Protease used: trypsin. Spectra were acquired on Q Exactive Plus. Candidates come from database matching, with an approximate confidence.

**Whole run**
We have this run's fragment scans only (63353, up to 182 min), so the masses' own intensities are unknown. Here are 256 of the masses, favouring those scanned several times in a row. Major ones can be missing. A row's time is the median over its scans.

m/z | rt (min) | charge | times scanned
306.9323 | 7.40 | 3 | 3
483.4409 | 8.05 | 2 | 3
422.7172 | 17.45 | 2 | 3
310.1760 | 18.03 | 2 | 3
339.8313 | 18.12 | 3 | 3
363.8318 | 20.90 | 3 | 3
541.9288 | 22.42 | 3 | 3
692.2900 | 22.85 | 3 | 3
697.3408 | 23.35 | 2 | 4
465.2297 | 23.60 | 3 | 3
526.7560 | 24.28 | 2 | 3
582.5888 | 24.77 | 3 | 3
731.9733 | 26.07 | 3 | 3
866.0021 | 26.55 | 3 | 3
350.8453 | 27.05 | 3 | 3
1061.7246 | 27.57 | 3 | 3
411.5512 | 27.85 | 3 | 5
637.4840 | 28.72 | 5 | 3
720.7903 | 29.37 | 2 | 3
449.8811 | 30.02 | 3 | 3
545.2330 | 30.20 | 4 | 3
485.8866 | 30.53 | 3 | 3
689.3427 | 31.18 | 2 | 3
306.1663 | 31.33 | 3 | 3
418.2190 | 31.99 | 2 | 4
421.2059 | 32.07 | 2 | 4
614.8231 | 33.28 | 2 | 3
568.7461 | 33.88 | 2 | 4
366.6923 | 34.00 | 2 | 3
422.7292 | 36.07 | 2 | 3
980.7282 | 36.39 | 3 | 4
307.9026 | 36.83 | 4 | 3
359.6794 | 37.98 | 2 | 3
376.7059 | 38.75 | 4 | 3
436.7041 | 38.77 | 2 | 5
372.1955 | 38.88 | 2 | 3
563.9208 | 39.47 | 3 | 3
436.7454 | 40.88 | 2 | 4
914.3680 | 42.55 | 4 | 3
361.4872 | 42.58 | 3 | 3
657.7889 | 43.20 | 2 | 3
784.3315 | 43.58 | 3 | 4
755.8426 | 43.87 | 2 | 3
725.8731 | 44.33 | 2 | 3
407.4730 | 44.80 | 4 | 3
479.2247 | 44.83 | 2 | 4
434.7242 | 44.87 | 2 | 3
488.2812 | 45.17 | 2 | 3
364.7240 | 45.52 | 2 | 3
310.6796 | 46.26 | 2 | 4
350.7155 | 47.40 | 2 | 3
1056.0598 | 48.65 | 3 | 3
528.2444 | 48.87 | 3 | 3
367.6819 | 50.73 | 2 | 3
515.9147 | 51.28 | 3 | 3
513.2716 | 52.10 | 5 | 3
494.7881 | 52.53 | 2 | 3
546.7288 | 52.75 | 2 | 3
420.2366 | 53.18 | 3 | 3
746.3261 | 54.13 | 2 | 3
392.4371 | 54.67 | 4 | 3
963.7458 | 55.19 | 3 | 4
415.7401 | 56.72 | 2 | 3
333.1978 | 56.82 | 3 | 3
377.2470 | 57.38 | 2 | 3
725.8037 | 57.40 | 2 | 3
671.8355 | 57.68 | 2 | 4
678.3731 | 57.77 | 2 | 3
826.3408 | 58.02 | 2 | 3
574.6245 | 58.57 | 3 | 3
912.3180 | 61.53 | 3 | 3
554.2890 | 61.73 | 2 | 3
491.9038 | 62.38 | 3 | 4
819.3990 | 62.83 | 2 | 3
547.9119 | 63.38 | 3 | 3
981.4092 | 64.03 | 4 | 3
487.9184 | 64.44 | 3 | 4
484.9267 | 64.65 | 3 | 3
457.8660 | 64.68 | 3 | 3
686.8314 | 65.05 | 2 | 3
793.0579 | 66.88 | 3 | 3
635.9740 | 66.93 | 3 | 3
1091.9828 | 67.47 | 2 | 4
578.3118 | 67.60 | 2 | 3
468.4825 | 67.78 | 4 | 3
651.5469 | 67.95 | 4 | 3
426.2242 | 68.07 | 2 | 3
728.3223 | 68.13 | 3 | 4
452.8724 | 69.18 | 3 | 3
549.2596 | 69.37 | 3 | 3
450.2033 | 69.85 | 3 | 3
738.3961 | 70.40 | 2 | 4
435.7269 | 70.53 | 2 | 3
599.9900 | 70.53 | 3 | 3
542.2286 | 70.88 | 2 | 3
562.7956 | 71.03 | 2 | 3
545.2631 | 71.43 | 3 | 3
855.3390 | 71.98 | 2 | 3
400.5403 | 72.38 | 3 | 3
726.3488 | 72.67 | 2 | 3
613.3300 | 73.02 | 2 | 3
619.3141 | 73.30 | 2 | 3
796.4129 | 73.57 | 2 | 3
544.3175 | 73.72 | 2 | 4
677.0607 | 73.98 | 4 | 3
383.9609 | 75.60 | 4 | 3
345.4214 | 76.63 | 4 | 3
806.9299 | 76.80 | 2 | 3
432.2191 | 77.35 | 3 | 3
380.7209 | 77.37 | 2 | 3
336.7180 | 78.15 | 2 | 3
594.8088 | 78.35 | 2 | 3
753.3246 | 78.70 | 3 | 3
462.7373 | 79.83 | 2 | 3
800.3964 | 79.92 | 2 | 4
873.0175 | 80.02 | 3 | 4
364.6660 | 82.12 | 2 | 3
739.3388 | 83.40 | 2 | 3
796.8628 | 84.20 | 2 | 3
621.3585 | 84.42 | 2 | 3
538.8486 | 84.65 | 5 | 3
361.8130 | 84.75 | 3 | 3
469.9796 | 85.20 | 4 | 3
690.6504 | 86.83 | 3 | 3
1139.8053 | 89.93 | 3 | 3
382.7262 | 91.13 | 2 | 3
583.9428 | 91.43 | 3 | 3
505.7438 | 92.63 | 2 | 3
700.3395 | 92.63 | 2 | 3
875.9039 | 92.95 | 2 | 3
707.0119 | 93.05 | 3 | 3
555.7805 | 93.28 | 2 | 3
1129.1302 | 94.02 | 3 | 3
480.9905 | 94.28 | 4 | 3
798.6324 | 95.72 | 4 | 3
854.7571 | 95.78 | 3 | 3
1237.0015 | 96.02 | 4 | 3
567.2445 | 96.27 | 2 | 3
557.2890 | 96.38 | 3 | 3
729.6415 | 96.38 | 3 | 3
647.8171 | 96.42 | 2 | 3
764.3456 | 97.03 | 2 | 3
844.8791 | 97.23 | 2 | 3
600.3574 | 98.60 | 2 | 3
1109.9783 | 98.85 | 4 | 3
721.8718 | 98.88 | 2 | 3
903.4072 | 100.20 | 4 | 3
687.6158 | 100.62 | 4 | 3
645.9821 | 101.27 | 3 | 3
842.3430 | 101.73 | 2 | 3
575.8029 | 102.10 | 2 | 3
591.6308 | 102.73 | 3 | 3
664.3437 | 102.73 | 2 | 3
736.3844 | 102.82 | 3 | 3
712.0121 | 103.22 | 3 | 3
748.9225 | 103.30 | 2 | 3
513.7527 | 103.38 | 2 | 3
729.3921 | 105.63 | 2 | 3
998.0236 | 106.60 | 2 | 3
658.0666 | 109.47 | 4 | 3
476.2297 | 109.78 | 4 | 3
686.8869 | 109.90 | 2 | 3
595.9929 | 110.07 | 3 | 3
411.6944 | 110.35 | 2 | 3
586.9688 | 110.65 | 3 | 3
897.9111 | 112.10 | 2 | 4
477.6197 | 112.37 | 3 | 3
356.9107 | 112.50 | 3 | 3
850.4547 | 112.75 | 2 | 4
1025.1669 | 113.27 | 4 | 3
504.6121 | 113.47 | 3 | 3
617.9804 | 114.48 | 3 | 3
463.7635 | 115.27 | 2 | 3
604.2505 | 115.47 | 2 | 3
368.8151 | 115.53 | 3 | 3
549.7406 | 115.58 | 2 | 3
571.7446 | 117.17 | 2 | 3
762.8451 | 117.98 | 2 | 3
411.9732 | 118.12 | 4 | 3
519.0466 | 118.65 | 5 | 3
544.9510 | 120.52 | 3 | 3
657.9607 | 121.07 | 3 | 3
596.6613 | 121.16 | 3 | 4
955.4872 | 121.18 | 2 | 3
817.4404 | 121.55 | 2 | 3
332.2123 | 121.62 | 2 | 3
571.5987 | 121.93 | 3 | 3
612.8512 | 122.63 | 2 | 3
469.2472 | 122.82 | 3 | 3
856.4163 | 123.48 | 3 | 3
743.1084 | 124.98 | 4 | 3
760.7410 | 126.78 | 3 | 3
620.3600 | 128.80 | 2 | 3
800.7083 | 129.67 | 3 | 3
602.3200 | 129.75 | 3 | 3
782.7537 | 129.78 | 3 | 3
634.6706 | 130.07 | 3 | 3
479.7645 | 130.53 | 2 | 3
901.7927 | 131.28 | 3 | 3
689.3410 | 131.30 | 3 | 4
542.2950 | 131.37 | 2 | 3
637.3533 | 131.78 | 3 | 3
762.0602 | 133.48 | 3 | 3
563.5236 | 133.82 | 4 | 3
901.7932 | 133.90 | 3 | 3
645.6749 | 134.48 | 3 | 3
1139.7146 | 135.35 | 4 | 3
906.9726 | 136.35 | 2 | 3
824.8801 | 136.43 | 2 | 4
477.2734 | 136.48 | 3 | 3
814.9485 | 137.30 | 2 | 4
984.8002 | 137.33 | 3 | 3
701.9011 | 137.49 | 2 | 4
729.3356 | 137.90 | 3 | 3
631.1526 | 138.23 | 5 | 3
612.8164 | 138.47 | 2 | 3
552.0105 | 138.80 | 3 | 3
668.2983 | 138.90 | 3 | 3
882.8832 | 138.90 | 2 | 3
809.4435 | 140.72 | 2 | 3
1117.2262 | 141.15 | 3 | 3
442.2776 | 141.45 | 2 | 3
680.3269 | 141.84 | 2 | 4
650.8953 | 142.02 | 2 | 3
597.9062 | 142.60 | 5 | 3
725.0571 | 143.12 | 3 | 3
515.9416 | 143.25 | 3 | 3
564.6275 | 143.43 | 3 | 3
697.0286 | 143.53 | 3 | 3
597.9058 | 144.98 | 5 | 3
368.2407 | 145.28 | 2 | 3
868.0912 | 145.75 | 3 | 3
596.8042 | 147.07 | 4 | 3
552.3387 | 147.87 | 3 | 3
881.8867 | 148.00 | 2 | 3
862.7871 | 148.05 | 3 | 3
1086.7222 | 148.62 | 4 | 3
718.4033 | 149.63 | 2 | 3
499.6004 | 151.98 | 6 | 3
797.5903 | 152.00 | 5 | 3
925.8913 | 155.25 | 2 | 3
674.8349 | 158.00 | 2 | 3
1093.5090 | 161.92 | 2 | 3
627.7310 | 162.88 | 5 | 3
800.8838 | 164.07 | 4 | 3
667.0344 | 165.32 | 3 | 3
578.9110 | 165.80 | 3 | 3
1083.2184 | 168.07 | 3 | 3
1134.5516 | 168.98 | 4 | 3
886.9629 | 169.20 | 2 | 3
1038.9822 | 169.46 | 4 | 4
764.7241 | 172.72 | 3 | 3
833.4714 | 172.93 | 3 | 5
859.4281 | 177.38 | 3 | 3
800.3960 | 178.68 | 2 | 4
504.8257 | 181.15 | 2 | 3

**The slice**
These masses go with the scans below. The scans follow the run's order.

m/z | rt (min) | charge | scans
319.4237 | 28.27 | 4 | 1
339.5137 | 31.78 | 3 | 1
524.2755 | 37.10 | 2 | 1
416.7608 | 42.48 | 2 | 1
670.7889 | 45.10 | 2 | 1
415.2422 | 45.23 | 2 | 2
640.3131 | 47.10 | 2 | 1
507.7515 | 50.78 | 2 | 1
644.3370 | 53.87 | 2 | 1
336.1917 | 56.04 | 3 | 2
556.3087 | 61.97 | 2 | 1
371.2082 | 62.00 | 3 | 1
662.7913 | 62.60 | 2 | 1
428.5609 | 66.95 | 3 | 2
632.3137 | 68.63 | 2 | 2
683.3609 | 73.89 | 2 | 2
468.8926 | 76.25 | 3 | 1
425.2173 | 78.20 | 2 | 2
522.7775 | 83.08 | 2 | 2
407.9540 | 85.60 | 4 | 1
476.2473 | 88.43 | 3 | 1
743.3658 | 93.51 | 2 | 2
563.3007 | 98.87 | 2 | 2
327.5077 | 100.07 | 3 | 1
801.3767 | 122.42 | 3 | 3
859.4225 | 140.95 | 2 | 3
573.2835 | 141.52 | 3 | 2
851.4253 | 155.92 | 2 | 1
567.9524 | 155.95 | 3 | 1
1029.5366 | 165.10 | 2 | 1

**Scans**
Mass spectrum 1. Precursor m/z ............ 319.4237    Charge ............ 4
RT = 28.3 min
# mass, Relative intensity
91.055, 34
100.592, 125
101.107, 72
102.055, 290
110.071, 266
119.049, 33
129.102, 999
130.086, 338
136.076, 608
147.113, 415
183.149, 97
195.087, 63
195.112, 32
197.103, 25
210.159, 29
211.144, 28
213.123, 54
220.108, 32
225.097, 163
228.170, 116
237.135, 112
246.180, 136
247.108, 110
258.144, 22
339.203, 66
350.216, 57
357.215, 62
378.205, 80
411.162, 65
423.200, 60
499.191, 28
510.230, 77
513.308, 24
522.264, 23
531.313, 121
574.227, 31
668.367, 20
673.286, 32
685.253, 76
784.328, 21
Possible sequences: {"KVEYSHGEVVK": "confident"}
Assigned peaks: 147.11 -> y1, 246.18 -> y2, 531.31 -> y5, 668.37 -> y6, 378.21 -> y7²⁺, 228.17 -> b2, 357.22 -> b3, 129.10 -> y1-H2O, 130.09 -> y1-NH3, 210.16 -> b2-H2O, 211.14 -> b2-NH3, 339.20 -> b3-H2O, 101.11 -> a1, 195.09 -> int(HG), 197.10 -> int(SH-CO), 225.10 -> int(SH), 411.16 -> int(SHGE), 423.20 -> int(HGEV), 102.06 -> imm(E), 110.07 -> imm(H), 136.08 -> imm(Y)

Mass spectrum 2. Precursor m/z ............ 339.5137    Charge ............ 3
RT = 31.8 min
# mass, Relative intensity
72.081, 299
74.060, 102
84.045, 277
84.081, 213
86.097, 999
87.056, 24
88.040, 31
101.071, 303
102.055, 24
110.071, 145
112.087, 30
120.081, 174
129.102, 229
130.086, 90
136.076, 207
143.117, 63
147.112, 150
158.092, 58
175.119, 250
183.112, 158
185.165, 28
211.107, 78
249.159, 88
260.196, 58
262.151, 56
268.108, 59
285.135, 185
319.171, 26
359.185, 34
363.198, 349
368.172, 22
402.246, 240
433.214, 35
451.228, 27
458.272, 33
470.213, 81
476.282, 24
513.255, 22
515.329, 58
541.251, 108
Possible sequences: {"FHGQALTSR": "confident"}
Assigned peaks: 175.12 -> y1, 262.15 -> y2, 363.20 -> y3, 476.28 -> y4, 285.14 -> b2, 470.21 -> b4, 541.25 -> b5, 158.09 -> y1-NH3, 458.27 -> y4-H2O, 513.26 -> a5, 74.06 -> imm(T), 84.05 -> imm(Q-NH3), 86.10 -> imm(L/I), 101.07 -> imm(Q), 110.07 -> imm(H), 112.09 -> imm(R-NH3), 120.08 -> imm(F)

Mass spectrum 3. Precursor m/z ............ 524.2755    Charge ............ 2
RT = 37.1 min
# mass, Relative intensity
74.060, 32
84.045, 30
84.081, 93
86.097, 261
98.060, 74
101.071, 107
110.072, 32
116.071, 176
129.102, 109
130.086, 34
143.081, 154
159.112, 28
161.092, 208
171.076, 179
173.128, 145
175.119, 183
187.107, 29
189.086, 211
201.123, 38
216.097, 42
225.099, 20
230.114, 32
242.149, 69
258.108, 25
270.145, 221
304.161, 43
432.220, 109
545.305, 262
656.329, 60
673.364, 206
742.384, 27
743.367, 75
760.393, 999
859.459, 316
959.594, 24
Possible sequences: {"STVSQLQER": "confident"}
Assigned peaks: 175.12 -> y1, 304.16 -> y2, 432.22 -> y3, 545.31 -> y4, 673.36 -> y5, 760.39 -> y6, 859.46 -> y7, 189.09 -> b2, 742.38 -> y6-H2O, 743.37 -> y6-NH3, 171.08 -> b2-H2O, 270.15 -> b3-H2O, 161.09 -> a2, 159.11 -> int(VS-CO), 173.13 -> int(TV-CO), 187.11 -> int(VS), 201.12 -> int(TV), 216.10 -> int(SQ), 230.11 -> int(QE-CO), 242.15 -> int(QL), 258.11 -> int(QE), 74.06 -> imm(T), 84.05 -> imm(E-H2O), 86.10 -> imm(L/I), 101.07 -> imm(Q)

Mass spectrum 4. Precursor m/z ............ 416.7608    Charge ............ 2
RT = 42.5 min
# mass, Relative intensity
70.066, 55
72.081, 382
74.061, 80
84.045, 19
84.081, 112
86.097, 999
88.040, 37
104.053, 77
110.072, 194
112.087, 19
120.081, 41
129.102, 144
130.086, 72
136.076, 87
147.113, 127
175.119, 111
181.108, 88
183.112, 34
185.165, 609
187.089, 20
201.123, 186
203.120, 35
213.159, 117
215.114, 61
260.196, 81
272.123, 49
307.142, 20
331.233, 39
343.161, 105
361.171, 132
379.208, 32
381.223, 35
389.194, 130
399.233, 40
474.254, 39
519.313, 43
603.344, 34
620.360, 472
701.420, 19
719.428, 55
Possible sequences: {"LVTSTAIK": "confident"}
Assigned peaks: 147.11 -> y1, 260.20 -> y2, 331.23 -> y3, 519.31 -> y5, 620.36 -> y6, 719.43 -> y7, 213.16 -> b2, 129.10 -> y1-H2O, 130.09 -> y1-NH3, 701.42 -> y7-H2O, 185.17 -> a2, 183.11 -> int(VT-H2O), 201.12 -> int(VT), 361.17 -> int(TSTA), 72.08 -> imm(V), 74.06 -> imm(T), 84.08 -> imm(K-NH3), 86.10 -> imm(L/I)

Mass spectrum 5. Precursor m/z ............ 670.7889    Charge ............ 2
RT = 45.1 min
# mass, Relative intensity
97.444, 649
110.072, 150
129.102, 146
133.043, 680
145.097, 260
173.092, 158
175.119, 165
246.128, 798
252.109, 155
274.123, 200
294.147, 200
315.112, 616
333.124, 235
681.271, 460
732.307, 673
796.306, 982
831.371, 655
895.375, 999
Possible sequences: {"ATC(cam)LVDEEEM(ox)K": "confident"}
Assigned peaks: 294.15 -> y2, 681.27 -> y5, 796.31 -> y6, 895.38 -> y7, 173.09 -> b2, 333.12 -> b3, 129.10 -> y1-H2O, 732.31 -> y6-CH4SO, 831.37 -> y7-CH4SO, 315.11 -> b3-H2O, 145.10 -> a2, 246.13 -> int(C(cam)L-CO), 274.12 -> int(C(cam)L), 133.04 -> imm(C(cam))

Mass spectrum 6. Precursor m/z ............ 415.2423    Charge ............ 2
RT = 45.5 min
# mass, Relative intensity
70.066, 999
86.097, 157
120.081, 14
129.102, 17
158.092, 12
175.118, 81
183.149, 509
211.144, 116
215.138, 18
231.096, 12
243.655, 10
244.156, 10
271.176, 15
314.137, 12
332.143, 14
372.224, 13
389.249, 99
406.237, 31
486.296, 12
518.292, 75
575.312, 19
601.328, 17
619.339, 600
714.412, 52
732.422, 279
Possible sequences: {"PLTETIR": "confident"}
Assigned peaks: 175.12 -> y1, 389.25 -> y3, 518.29 -> y4, 619.34 -> y5, 732.42 -> y6, 211.14 -> b2, 158.09 -> y1-NH3, 271.18 -> y2-NH3, 372.22 -> y3-NH3, 601.33 -> y5-H2O, 714.41 -> y6-H2O, 183.15 -> a2, 406.24 -> parent-H2O²⁺, 215.14 -> int(LT), 231.10 -> int(TE), 332.14 -> int(TET), 70.07 -> imm(P), 86.10 -> imm(L/I)

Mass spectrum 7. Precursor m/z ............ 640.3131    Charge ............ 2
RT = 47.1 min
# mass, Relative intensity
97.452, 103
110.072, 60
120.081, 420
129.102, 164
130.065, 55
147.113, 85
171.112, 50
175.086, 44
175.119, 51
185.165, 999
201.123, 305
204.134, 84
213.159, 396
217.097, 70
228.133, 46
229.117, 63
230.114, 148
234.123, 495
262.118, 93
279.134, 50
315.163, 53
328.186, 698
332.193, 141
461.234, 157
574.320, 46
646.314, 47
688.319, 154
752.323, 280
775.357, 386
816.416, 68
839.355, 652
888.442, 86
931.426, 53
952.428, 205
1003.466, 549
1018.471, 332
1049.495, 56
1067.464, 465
Possible sequences: {"VIDISGSM(ox)EGQK": "confident"}
Assigned peaks: 147.11 -> y1, 332.19 -> y3, 461.23 -> y4, 752.32 -> y7, 839.36 -> y8, 1067.46 -> y10, 213.16 -> b2, 328.19 -> b3, 129.10 -> y1-H2O, 315.16 -> y3-NH3, 775.36 -> y8-CH4SO, 888.44 -> y9-CH4SO, 1003.47 -> y10-CH4SO, 185.17 -> a2, 201.12 -> int(IS), 229.12 -> int(ID)

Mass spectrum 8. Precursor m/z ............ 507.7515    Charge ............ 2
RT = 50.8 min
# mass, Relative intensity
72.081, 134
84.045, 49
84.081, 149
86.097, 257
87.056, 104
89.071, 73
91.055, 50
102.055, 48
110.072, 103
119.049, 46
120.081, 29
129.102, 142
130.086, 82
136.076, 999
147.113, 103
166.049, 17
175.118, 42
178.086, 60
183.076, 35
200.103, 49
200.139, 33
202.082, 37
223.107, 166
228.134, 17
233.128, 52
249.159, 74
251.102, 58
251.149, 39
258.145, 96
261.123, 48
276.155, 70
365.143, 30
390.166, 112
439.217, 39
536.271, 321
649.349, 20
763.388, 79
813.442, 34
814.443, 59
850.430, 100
Possible sequences: {"YSNLPYEK via the M+1 peak": "confident"}
Assigned peaks: 147.11 -> y1, 276.16 -> y2, 439.22 -> y3, 536.27 -> y4, 649.35 -> y5, 850.43 -> y7, 251.10 -> b2, 365.14 -> b3, 129.10 -> y1-H2O, 130.09 -> y1-NH3, 258.15 -> y2-H2O, 223.11 -> a2, 200.14 -> int(NL-CO), 202.08 -> int(SN), 228.13 -> int(NL), 233.13 -> int(PY-CO), 261.12 -> int(PY), 390.17 -> int(PYE), 84.05 -> imm(E-H2O), 84.08 -> imm(K-NH3), 86.10 -> imm(L/I), 87.06 -> imm(N), 102.06 -> imm(E), 136.08 -> imm(Y)

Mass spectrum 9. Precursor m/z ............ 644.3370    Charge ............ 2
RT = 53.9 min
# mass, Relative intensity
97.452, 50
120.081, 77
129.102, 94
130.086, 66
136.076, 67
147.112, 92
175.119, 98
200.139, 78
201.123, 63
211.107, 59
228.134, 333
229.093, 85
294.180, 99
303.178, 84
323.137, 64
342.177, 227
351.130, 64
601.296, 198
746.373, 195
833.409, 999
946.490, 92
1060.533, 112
Possible sequences: {"INNISGSENALR": "fairly confident"}
Assigned peaks: 175.12 -> y1, 746.37 -> y7, 833.41 -> y8, 946.49 -> y9, 1060.53 -> y10, 228.13 -> b2, 342.18 -> b3, 211.11 -> b2-NH3, 200.14 -> a2, 201.12 -> int(IS), 229.09 -> int(NN)

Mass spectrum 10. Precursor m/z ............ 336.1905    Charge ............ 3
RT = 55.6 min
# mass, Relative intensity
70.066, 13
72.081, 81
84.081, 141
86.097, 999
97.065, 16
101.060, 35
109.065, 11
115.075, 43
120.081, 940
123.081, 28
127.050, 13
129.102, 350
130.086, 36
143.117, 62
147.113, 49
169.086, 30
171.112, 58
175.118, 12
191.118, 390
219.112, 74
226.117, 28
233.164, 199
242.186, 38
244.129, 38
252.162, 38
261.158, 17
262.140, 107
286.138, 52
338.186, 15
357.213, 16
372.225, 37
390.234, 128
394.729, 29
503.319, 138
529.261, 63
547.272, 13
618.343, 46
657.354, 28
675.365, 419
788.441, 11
Possible sequences: {"AFIGDIKDK": "confident"}
Assigned peaks: 147.11 -> y1, 262.14 -> y2, 390.23 -> y3, 503.32 -> y4, 252.16 -> y4²⁺, 618.34 -> y5, 675.37 -> y6, 338.19 -> y6²⁺, 788.44 -> y7, 394.73 -> y7²⁺, 219.11 -> b2, 129.10 -> y1-H2O, 130.09 -> y1-NH3, 244.13 -> y2-H2O, 372.23 -> y3-H2O, 657.35 -> y6-H2O, 191.12 -> a2, 143.12 -> int(IG-CO), 171.11 -> int(IG), 233.16 -> int(FI-CO), 242.19 -> int(IK), 261.16 -> int(FI), 286.14 -> int(IGD), 357.21 -> int(DIK), 84.08 -> imm(K-NH3), 86.10 -> imm(L/I), 120.08 -> imm(F)

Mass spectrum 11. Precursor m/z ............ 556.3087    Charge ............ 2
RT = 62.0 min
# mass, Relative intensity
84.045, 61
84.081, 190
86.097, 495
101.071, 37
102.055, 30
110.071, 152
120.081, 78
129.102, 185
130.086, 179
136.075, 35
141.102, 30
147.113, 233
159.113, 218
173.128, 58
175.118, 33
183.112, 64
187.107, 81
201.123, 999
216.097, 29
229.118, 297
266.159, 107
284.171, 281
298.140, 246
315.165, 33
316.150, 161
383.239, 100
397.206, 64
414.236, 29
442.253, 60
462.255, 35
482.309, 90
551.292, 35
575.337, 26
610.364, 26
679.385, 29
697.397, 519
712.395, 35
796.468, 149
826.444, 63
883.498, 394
Possible sequences: {"DLSVSQVVHK": "confident"}
Assigned peaks: 147.11 -> y1, 284.17 -> y2, 383.24 -> y3, 482.31 -> y4, 610.36 -> y5, 697.40 -> y6, 796.47 -> y7, 883.50 -> y8, 442.25 -> y8²⁺, 229.12 -> b2, 316.15 -> b3, 129.10 -> y1-H2O, 130.09 -> y1-NH3, 266.16 -> y2-H2O, 679.39 -> y6-H2O, 298.14 -> b3-H2O, 397.21 -> b4-H2O, 201.12 -> a2, 159.11 -> int(SV-CO), 187.11 -> int(SV), 216.10 -> int(SQ), 315.17 -> int(VSQ), 414.24 -> int(VSQV), 84.05 -> imm(Q-NH3), 84.08 -> imm(K-NH3), 86.10 -> imm(L/I), 101.07 -> imm(Q), 110.07 -> imm(H)

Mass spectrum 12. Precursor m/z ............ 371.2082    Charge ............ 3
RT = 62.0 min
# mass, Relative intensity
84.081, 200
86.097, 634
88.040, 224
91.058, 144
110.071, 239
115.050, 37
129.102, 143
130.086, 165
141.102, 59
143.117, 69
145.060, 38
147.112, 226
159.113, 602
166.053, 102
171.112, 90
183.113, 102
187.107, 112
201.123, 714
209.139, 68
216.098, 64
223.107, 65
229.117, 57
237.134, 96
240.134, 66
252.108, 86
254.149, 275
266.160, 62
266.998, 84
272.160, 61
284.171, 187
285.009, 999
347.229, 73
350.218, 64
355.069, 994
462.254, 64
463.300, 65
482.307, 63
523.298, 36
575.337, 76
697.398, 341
Same neutral mass as scan 11, in a different charge state and at about the same time. The peaks in common include that scan's b2, y1, y2, y4 and y6.
Possible sequences: {"DLSVSQVVHK": "confident"}
Assigned peaks: 147.11 -> y1, 284.17 -> y2, 482.31 -> y4, 697.40 -> y6, 229.12 -> b2, 129.10 -> y1-H2O, 130.09 -> y1-NH3, 266.16 -> y2-H2O, 88.04 -> a1, 201.12 -> a2, 84.08 -> imm(K-NH3), 86.10 -> imm(L/I), 110.07 -> imm(H)

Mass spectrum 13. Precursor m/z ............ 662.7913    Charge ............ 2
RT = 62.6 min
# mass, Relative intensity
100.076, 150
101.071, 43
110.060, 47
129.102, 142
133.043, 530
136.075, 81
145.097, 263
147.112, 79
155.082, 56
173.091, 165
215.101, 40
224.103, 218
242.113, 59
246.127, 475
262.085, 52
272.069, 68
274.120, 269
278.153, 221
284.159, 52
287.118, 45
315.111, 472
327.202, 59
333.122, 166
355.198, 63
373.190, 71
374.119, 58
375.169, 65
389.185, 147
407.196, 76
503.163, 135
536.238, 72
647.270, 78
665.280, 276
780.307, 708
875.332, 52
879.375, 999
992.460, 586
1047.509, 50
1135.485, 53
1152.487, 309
Against scan 5, this peptide measures about 16.00 Da lighter. Shared peaks include scan 5's b2 and b3. Moved by the same mass: scan 5's y2 to 278.15, y5 to 665.28, y6 to 780.31, y7 to 879.38.
Possible sequences: {"ATC(cam)LVDEEEMK": "confident"}
Assigned peaks: 147.11 -> y1, 278.15 -> y2, 407.20 -> y3, 536.24 -> y4, 665.28 -> y5, 780.31 -> y6, 879.38 -> y7, 992.46 -> y8, 1152.49 -> y9, 173.09 -> b2, 333.12 -> b3, 129.10 -> y1-H2O, 389.19 -> y3-H2O, 647.27 -> y5-H2O, 155.08 -> b2-H2O, 315.11 -> b3-H2O, 145.10 -> a2, 215.10 -> int(VD), 246.13 -> int(C(cam)L-CO), 262.09 -> int(TC(cam)), 274.12 -> int(C(cam)L), 373.19 -> int(C(cam)LV), 374.12 -> int(DEE), 375.17 -> int(TC(cam)L), 503.16 -> int(DEEE), 133.04 -> imm(C(cam))

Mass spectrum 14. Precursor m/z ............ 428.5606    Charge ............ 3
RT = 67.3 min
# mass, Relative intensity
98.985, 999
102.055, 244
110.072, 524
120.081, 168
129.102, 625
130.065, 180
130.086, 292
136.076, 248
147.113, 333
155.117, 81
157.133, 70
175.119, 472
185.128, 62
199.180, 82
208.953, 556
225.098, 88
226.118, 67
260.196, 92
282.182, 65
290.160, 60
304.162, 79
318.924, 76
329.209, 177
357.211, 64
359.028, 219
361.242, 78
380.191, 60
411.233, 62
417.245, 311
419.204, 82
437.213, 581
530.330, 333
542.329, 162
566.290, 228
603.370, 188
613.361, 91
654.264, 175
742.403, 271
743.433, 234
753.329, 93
Possible sequences: {"EHIC(cam)GGVLLER via the M+1 peak": "fairly confident"}
Assigned peaks: 175.12 -> y1, 304.16 -> y2, 417.25 -> y3, 530.33 -> y4, 743.43 -> y7, 380.19 -> b3, 654.26 -> b6, 753.33 -> b7, 102.06 -> a1, 110.07 -> imm(H)

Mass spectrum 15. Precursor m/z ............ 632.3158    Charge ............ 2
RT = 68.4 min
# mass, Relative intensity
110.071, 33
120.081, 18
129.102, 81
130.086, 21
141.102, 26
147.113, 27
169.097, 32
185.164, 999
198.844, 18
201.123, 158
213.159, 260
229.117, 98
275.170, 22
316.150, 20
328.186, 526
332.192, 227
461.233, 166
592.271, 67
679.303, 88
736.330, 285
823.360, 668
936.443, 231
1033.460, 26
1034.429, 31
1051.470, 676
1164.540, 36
Compared with scan 7, this peptide measures about 15.99 Da lighter. Shared peaks include that scan's b2, b3, y1, y3 and y4. Shifted by that mass: that scan's y7 to 736.33, y8 to 823.36, y10 to 1051.47.
Possible sequences: {"VIDISGSMEGQK": "confident"}
Assigned peaks: 147.11 -> y1, 275.17 -> y2, 332.19 -> y3, 461.23 -> y4, 592.27 -> y5, 679.30 -> y6, 736.33 -> y7, 823.36 -> y8, 936.44 -> y9, 1051.47 -> y10, 213.16 -> b2, 328.19 -> b3, 129.10 -> y1-H2O, 130.09 -> y1-NH3, 1033.46 -> y10-H2O, 185.16 -> a2, 201.12 -> int(IS), 229.12 -> int(ID), 316.15 -> int(DIS)

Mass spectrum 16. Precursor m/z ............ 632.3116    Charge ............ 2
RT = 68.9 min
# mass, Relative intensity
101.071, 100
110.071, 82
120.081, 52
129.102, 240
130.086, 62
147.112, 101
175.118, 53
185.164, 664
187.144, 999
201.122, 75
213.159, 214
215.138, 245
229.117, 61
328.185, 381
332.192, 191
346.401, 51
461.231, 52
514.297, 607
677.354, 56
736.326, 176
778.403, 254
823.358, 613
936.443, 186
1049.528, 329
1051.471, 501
The same precursor as scan 15. The peaks in common include scan 15's b3, y1, y3, y4, y7, y8, y9 and y10.
Possible sequences: {"VIDISGSMEGQK": "fairly confident"}
Assigned peaks: 147.11 -> y1, 332.19 -> y3, 461.23 -> y4, 736.33 -> y7, 823.36 -> y8, 936.44 -> y9, 1051.47 -> y10, 213.16 -> b2, 328.19 -> b3, 129.10 -> y1-H2O, 130.09 -> y1-NH3, 185.16 -> a2, 201.12 -> int(IS), 229.12 -> int(ID), 101.07 -> imm(Q)

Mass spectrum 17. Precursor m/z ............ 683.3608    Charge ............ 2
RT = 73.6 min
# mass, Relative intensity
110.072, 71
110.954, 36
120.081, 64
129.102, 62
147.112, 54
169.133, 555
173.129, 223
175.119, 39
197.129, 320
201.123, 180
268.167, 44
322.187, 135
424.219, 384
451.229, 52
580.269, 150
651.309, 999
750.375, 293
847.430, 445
Possible sequences: {"KTETRVEEAFR": "leaning"}
Assigned peaks: 175.12 -> y1, 322.19 -> y2, 651.31 -> y5, 750.38 -> y6, 120.08 -> imm(F)

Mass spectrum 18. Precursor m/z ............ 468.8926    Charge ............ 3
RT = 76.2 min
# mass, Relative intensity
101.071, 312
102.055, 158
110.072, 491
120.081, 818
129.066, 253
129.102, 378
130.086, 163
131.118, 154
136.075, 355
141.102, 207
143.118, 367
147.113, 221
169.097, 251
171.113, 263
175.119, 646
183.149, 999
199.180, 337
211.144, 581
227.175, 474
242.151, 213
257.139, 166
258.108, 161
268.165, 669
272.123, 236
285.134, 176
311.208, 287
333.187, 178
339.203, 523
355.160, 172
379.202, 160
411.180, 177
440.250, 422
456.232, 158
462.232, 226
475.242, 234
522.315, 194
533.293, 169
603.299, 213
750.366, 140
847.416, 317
Possible sequences: {"LC(cam)HFPFQYHR": "confident"}
Assigned peaks: 175.12 -> y1, 475.24 -> y3, 603.30 -> y4, 750.37 -> y5, 847.42 -> y6, 411.18 -> b3, 101.07 -> imm(Q), 110.07 -> imm(H), 120.08 -> imm(F), 136.08 -> imm(Y)

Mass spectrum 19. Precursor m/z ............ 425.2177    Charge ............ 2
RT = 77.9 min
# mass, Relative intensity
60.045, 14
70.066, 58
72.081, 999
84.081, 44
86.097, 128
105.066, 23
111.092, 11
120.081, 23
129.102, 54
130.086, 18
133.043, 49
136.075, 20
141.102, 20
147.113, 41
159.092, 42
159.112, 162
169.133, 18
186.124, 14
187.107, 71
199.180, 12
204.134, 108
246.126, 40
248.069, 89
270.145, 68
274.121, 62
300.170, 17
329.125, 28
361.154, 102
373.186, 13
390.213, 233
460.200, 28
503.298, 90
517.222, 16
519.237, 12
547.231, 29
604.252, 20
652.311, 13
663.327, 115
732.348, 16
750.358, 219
Possible sequences: {"VSC(cam)LWGK": "confident"}
Assigned peaks: 147.11 -> y1, 204.13 -> y2, 390.21 -> y3, 503.30 -> y4, 663.33 -> y5, 750.36 -> y6, 187.11 -> b2, 129.10 -> y1-H2O, 130.09 -> y1-NH3, 186.12 -> y2-H2O, 373.19 -> y3-NH3, 732.35 -> y6-H2O, 329.13 -> b3-H2O, 159.11 -> a2, 246.13 -> int(C(cam)L-CO), 248.07 -> int(SC(cam)), 274.12 -> int(C(cam)L), 300.17 -> int(LW), 361.15 -> int(SC(cam)L), 460.20 -> int(C(cam)LW), 517.22 -> int(C(cam)LWG), 547.23 -> int(SC(cam)LW), 60.05 -> imm(S), 72.08 -> imm(V), 84.08 -> imm(K-NH3), 86.10 -> imm(L/I), 133.04 -> imm(C(cam)), 159.09 -> imm(W)

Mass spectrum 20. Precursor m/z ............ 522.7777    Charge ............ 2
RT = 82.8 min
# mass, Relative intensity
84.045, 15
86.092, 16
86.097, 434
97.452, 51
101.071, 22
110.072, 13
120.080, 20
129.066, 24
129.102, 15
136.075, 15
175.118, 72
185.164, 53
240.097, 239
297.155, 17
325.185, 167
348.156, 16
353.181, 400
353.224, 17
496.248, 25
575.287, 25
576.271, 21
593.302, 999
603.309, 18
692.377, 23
Possible sequences: {"(pyro)-QQLVPSYAR": "confident"}
Assigned peaks: 175.12 -> y1, 496.25 -> y4, 593.30 -> y5, 297.16 -> y5²⁺, 692.38 -> y6, 240.10 -> b2, 353.18 -> b3, 575.29 -> y5-H2O, 576.27 -> y5-NH3, 84.05 -> a1, 325.19 -> a3, 348.16 -> int(PSY), 86.10 -> imm(L/I), 101.07 -> imm(Q), 136.08 -> imm(Y)

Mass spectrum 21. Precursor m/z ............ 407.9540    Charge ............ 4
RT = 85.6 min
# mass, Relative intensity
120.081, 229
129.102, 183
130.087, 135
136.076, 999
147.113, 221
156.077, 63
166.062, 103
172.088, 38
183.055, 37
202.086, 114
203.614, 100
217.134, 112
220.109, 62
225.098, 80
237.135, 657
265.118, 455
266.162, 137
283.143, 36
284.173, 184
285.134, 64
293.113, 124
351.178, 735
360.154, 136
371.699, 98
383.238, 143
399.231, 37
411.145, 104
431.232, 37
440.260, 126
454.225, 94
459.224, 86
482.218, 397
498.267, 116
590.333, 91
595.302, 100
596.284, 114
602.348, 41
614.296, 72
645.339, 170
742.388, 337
Possible sequences: {"VHNMIYEPFDVHK": "confident"}
Assigned peaks: 147.11 -> y1, 284.17 -> y2, 383.24 -> y3, 498.27 -> y4, 645.34 -> y5, 742.39 -> y6, 371.70 -> y6²⁺, 237.14 -> b2, 351.18 -> b3, 482.22 -> b4, 595.30 -> b5, 129.10 -> y1-H2O, 130.09 -> y1-NH3, 266.16 -> y2-H2O, 454.23 -> a4, 265.12 -> int(YE-CO), 293.11 -> int(YE), 360.15 -> int(PFD), 459.22 -> int(PFDV), 596.28 -> int(PFDVH), 120.08 -> imm(F), 136.08 -> imm(Y)

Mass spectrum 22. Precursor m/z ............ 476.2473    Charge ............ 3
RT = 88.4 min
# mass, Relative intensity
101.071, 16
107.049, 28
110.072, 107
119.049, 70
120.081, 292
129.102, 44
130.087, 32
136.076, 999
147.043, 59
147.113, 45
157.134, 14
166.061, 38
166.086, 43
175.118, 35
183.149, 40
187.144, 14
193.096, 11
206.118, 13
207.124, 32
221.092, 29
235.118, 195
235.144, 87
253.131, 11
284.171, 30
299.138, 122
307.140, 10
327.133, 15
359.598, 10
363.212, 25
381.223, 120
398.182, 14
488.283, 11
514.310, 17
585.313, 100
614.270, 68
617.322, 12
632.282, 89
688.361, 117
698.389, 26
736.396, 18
Possible sequences: {"PHYFSPIGFPHK": "confident"}
Assigned peaks: 147.11 -> y1, 284.17 -> y2, 381.22 -> y3, 585.31 -> y5, 235.12 -> b2, 398.18 -> b3, 632.28 -> b5, 129.10 -> y1-H2O, 130.09 -> y1-NH3, 363.21 -> y3-H2O, 614.27 -> b5-H2O, 207.12 -> a2, 110.07 -> imm(H), 120.08 -> imm(F), 136.08 -> imm(Y)

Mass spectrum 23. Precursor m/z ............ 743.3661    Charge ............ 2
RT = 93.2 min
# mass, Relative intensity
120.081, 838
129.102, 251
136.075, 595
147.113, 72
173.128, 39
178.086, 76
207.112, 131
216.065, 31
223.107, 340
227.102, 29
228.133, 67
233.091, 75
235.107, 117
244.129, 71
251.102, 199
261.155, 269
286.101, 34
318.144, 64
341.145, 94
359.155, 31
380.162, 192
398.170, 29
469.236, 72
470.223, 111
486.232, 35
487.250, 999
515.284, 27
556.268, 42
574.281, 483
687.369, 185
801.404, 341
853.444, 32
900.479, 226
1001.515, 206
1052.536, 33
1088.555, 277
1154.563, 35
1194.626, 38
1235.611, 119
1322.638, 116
Possible sequences: {"YSFSTVNLSPENK": "confident"}
Assigned peaks: 147.11 -> y1, 261.16 -> y2, 487.25 -> y4, 574.28 -> y5, 687.37 -> y6, 801.40 -> y7, 900.48 -> y8, 1001.52 -> y9, 1088.56 -> y10, 251.10 -> b2, 398.17 -> b3, 129.10 -> y1-H2O, 244.13 -> y2-NH3, 469.24 -> y4-H2O, 470.22 -> y4-NH3, 556.27 -> y5-H2O, 233.09 -> b2-H2O, 380.16 -> b3-H2O, 223.11 -> a2, 207.11 -> int(SF-CO), 227.10 -> int(PE), 228.13 -> int(NL), 235.11 -> int(SF), 341.15 -> int(PEN), 120.08 -> imm(F), 136.08 -> imm(Y)

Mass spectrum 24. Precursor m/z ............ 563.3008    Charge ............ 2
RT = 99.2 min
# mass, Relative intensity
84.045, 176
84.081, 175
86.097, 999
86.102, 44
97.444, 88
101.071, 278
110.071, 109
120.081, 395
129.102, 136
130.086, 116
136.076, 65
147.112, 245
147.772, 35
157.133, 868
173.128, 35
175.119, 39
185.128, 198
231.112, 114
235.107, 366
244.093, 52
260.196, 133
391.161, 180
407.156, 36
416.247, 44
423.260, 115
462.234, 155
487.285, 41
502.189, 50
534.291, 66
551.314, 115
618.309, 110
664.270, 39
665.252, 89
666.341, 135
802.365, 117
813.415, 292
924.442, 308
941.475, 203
Possible sequences: {"AIQFDQYIK": "confident"}
Assigned peaks: 147.11 -> y1, 260.20 -> y2, 423.26 -> y3, 551.31 -> y4, 666.34 -> y5, 813.42 -> y6, 941.48 -> y7, 185.13 -> b2, 129.10 -> y1-H2O, 130.09 -> y1-NH3, 534.29 -> y4-NH3, 924.44 -> y7-NH3, 462.23 -> y7-H2O²⁺, 157.13 -> a2, 244.09 -> int(DQ), 391.16 -> int(QFD), 407.16 -> int(DQY), 84.05 -> imm(Q-NH3), 84.08 -> imm(K-NH3), 86.10 -> imm(L/I), 101.07 -> imm(Q), 120.08 -> imm(F), 136.08 -> imm(Y)

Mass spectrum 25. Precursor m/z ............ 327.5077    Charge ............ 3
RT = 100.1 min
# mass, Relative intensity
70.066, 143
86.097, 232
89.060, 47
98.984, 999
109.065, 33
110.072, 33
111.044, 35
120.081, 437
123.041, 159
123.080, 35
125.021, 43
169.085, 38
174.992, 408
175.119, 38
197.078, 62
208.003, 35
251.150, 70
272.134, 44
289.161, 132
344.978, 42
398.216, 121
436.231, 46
Possible sequences: {"IHFFFNR": "fairly confident", "TTRWFNR": "doubtful"}
The evidence is split between these peptides.
Assigned peaks for the leading candidate: 175.12 -> y1, 289.16 -> y2, 436.23 -> y3, 251.15 -> b2, 398.22 -> b3, 272.13 -> y2-NH3, 86.10 -> imm(L/I), 110.07 -> imm(H), 120.08 -> imm(F)

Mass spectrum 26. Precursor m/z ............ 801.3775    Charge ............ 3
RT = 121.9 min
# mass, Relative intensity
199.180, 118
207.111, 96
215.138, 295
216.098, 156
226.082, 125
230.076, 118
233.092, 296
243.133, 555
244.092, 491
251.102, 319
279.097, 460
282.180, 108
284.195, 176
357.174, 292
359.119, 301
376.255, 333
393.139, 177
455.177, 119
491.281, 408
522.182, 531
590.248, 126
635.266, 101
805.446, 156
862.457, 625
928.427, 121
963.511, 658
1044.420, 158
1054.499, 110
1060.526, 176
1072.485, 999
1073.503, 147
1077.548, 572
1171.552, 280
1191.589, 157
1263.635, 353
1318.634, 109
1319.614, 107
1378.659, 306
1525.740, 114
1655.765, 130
Possible sequences: {"YDNEIIEFDWNTGTNVDTKK": "confident"}
Assigned peaks: 376.26 -> y3, 491.28 -> y4, 805.45 -> y7, 862.46 -> y8, 963.51 -> y9, 1077.55 -> y10, 1263.64 -> y11, 1378.66 -> y12, 1525.74 -> y13, 279.10 -> b2, 393.14 -> b3, 522.18 -> b4, 635.27 -> b5, 1060.53 -> y10-NH3, 251.10 -> a2, 215.14 -> int(EI-CO), 216.10 -> int(NT), 226.08 -> int(NE-H2O), 230.08 -> int(DN), 243.13 -> int(EI), 244.09 -> int(NE), 357.17 -> int(NEI), 359.12 -> int(DNE)

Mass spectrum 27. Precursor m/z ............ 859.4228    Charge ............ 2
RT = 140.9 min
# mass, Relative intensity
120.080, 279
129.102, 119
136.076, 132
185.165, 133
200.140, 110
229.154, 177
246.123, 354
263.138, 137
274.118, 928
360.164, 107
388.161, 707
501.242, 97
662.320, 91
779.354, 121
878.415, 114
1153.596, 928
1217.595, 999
Possible sequences: {"SWNIPELVNM(ox)GQWK": "leaning", "SWNIPELVNMGQW(ox)K": "doubtful"}
The peaks do not settle the modification site.
Assigned peaks for the leading candidate: 779.35 -> y6, 878.42 -> y7, 1217.60 -> y10, 274.12 -> b2, 388.16 -> b3, 501.24 -> b4, 129.10 -> y1-H2O, 1153.60 -> y10-CH4SO, 246.12 -> a2, 360.16 -> a3

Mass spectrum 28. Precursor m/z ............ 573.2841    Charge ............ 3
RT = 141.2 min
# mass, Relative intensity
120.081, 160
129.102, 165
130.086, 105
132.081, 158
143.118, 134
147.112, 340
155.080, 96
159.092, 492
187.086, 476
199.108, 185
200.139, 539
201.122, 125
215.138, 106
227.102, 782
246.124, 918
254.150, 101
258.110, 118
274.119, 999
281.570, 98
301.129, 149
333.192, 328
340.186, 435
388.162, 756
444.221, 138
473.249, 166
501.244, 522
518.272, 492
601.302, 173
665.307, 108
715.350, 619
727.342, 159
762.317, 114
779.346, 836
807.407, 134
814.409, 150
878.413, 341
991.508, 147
Possible sequences: {"SWNIPELVNM(ox)GQWK": "confident"}
Assigned peaks: 147.11 -> y1, 333.19 -> y2, 518.27 -> y4, 665.31 -> y5, 779.35 -> y6, 878.41 -> y7, 991.51 -> y8, 274.12 -> b2, 388.16 -> b3, 501.24 -> b4, 727.34 -> b6, 129.10 -> y1-H2O, 130.09 -> y1-NH3, 444.22 -> y3-NH3, 715.35 -> y6-CH4SO, 762.32 -> y6-NH3, 246.12 -> a2, 473.25 -> a4, 199.11 -> int(PE-CO), 227.10 -> int(PE), 301.13 -> int(WN), 340.19 -> int(IPE), 159.09 -> imm(W)

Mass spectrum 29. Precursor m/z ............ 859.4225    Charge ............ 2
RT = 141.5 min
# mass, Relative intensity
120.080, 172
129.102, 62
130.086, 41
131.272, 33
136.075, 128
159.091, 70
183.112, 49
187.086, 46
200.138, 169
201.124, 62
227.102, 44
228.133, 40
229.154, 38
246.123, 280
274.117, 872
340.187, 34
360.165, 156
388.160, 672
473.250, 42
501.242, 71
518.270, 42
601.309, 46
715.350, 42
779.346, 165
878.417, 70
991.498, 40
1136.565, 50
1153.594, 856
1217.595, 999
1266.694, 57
The same neutral mass as scan 28, at another charge and at about the same time. The peaks in common include scan 28's b2, b3, b4, y4, y6, y7 and y8.
Possible sequences: {"SWNIPELVNM(ox)GQWK": "confident"}
Assigned peaks: 518.27 -> y4, 779.35 -> y6, 878.42 -> y7, 991.50 -> y8, 1217.60 -> y10, 274.12 -> b2, 388.16 -> b3, 501.24 -> b4, 129.10 -> y1-H2O, 130.09 -> y1-NH3, 601.31 -> y5-CH4SO, 715.35 -> y6-CH4SO, 1153.59 -> y10-CH4SO, 1136.57 -> b10-CH4SO, 246.12 -> a2, 360.17 -> a3, 473.25 -> a4, 200.14 -> int(NI-CO), 227.10 -> int(PE), 228.13 -> int(NI), 340.19 -> int(IPE), 159.09 -> imm(W)

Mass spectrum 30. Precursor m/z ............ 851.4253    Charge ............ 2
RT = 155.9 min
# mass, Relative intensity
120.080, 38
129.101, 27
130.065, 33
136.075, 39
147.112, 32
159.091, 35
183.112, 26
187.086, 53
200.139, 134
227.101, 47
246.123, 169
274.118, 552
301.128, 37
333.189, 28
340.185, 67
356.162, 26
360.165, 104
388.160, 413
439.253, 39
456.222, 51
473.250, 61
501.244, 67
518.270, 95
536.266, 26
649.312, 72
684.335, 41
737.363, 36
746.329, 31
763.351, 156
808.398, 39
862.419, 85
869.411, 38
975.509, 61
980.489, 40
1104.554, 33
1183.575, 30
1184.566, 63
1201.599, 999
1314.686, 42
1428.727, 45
Relative to scan 29, this peptide measures about 15.99 Da lighter. The peaks in common include scan 29's b2, b3, b4 and y4. Shifted by that mass: that scan's y6 to 763.35, y7 to 862.42, y8 to 975.51, y10 to 1201.60.
Possible sequences: {"SWNIPELVNMGQWK": "confident"}
Assigned peaks: 147.11 -> y1, 333.19 -> y2, 518.27 -> y4, 649.31 -> y5, 763.35 -> y6, 862.42 -> y7, 975.51 -> y8, 1104.55 -> y9, 1201.60 -> y10, 1314.69 -> y11, 1428.73 -> y12, 274.12 -> b2, 388.16 -> b3, 501.24 -> b4, 1184.57 -> b10, 129.10 -> y1-H2O, 746.33 -> y6-NH3, 246.12 -> a2, 360.17 -> a3, 473.25 -> a4, 227.10 -> int(PE), 301.13 -> int(WN), 340.19 -> int(IPE), 439.25 -> int(PELV), 684.34 -> int(PELVNM), 159.09 -> imm(W)

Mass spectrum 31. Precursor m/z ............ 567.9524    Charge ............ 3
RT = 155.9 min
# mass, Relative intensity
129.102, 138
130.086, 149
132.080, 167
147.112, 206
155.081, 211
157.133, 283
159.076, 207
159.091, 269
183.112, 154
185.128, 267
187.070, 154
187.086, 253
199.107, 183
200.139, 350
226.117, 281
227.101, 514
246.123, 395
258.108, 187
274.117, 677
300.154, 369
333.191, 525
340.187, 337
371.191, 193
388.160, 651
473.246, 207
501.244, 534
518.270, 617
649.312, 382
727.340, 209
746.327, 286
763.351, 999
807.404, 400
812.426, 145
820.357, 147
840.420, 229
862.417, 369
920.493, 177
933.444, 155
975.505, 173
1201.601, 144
The same neutral mass as scan 30, at another charge and at about the same time. The peaks in common include that scan's y1, y2, y4, y5, y6, y7, y8 and y10.
Possible sequences: {"SWNIPELVNMGQWK": "confident"}
Assigned peaks: 147.11 -> y1, 333.19 -> y2, 518.27 -> y4, 649.31 -> y5, 763.35 -> y6, 862.42 -> y7, 975.51 -> y8, 1201.60 -> y10, 274.12 -> b2, 388.16 -> b3, 501.24 -> b4, 727.34 -> b6, 840.42 -> b7, 129.10 -> y1-H2O, 130.09 -> y1-NH3, 746.33 -> y6-NH3, 246.12 -> a2, 473.25 -> a4, 812.43 -> a7, 199.11 -> int(PE-CO), 227.10 -> int(PE), 340.19 -> int(IPE), 159.09 -> imm(W)

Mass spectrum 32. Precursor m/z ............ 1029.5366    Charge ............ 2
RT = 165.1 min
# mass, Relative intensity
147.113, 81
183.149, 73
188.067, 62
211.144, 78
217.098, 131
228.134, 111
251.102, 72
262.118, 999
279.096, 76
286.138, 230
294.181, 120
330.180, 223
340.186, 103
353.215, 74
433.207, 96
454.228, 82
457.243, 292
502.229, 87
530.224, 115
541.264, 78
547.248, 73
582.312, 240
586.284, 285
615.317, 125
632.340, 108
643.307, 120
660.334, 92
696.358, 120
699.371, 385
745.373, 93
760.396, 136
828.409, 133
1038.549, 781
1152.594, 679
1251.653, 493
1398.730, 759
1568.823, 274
Possible sequences: {"FNLDGIFVNPIELEYFK": "confident"}
Assigned peaks: 147.11 -> y1, 294.18 -> y2, 457.24 -> y3, 586.28 -> y4, 699.37 -> y5, 828.41 -> y6, 1038.55 -> y8, 1152.59 -> y9, 1251.65 -> y10, 1398.73 -> y11, 1568.82 -> y13, 262.12 -> b2, 547.25 -> b5, 660.33 -> b6, 530.22 -> b5-NH3, 643.31 -> b6-NH3, 632.34 -> a6, 183.15 -> int(PI-CO), 211.14 -> int(PI), 228.13 -> int(NL), 286.14 -> int(LDG), 340.19 -> int(PIE), 433.21 -> int(DGIF), 454.23 -> int(NPIE), 582.31 -> int(PIELE), 745.37 -> int(PIELEY)

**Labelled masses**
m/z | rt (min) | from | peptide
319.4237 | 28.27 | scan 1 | KVEYSHGEVVK
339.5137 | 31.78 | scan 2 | FHGQALTSR
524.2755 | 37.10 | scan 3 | STVSQLQER
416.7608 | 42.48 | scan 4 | LVTSTAIK
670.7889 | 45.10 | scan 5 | ATC(cam)LVDEEEM(ox)K
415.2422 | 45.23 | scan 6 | PLTETIR
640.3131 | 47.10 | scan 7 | VIDISGSM(ox)EGQK
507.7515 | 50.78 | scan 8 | YSNLPYEK via the M+1 peak
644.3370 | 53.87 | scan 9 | INNISGSENALR
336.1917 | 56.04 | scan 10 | AFIGDIKDK
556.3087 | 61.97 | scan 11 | DLSVSQVVHK
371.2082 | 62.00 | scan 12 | DLSVSQVVHK
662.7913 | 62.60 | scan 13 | ATC(cam)LVDEEEMK
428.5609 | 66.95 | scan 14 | EHIC(cam)GGVLLER via the M+1 peak
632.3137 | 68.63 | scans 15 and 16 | VIDISGSMEGQK
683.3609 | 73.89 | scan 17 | KTETRVEEAFR (uncertain)
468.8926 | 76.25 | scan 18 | LC(cam)HFPFQYHR
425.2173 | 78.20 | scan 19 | VSC(cam)LWGK
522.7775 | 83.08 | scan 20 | (pyro)-QQLVPSYAR
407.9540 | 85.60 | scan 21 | VHNMIYEPFDVHK
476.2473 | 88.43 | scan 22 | PHYFSPIGFPHK
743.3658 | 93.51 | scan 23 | YSFSTVNLSPENK
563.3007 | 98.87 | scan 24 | AIQFDQYIK
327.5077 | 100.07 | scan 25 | IHFFFNR
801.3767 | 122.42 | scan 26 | YDNEIIEFDWNTGTNVDTKK
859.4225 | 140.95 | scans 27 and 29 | SWNIPELVNM(ox)GQWK
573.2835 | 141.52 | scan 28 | SWNIPELVNM(ox)GQWK
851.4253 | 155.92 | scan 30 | SWNIPELVNMGQWK
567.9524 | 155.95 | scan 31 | SWNIPELVNMGQWK
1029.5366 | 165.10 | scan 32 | FNLDGIFVNPIELEYFK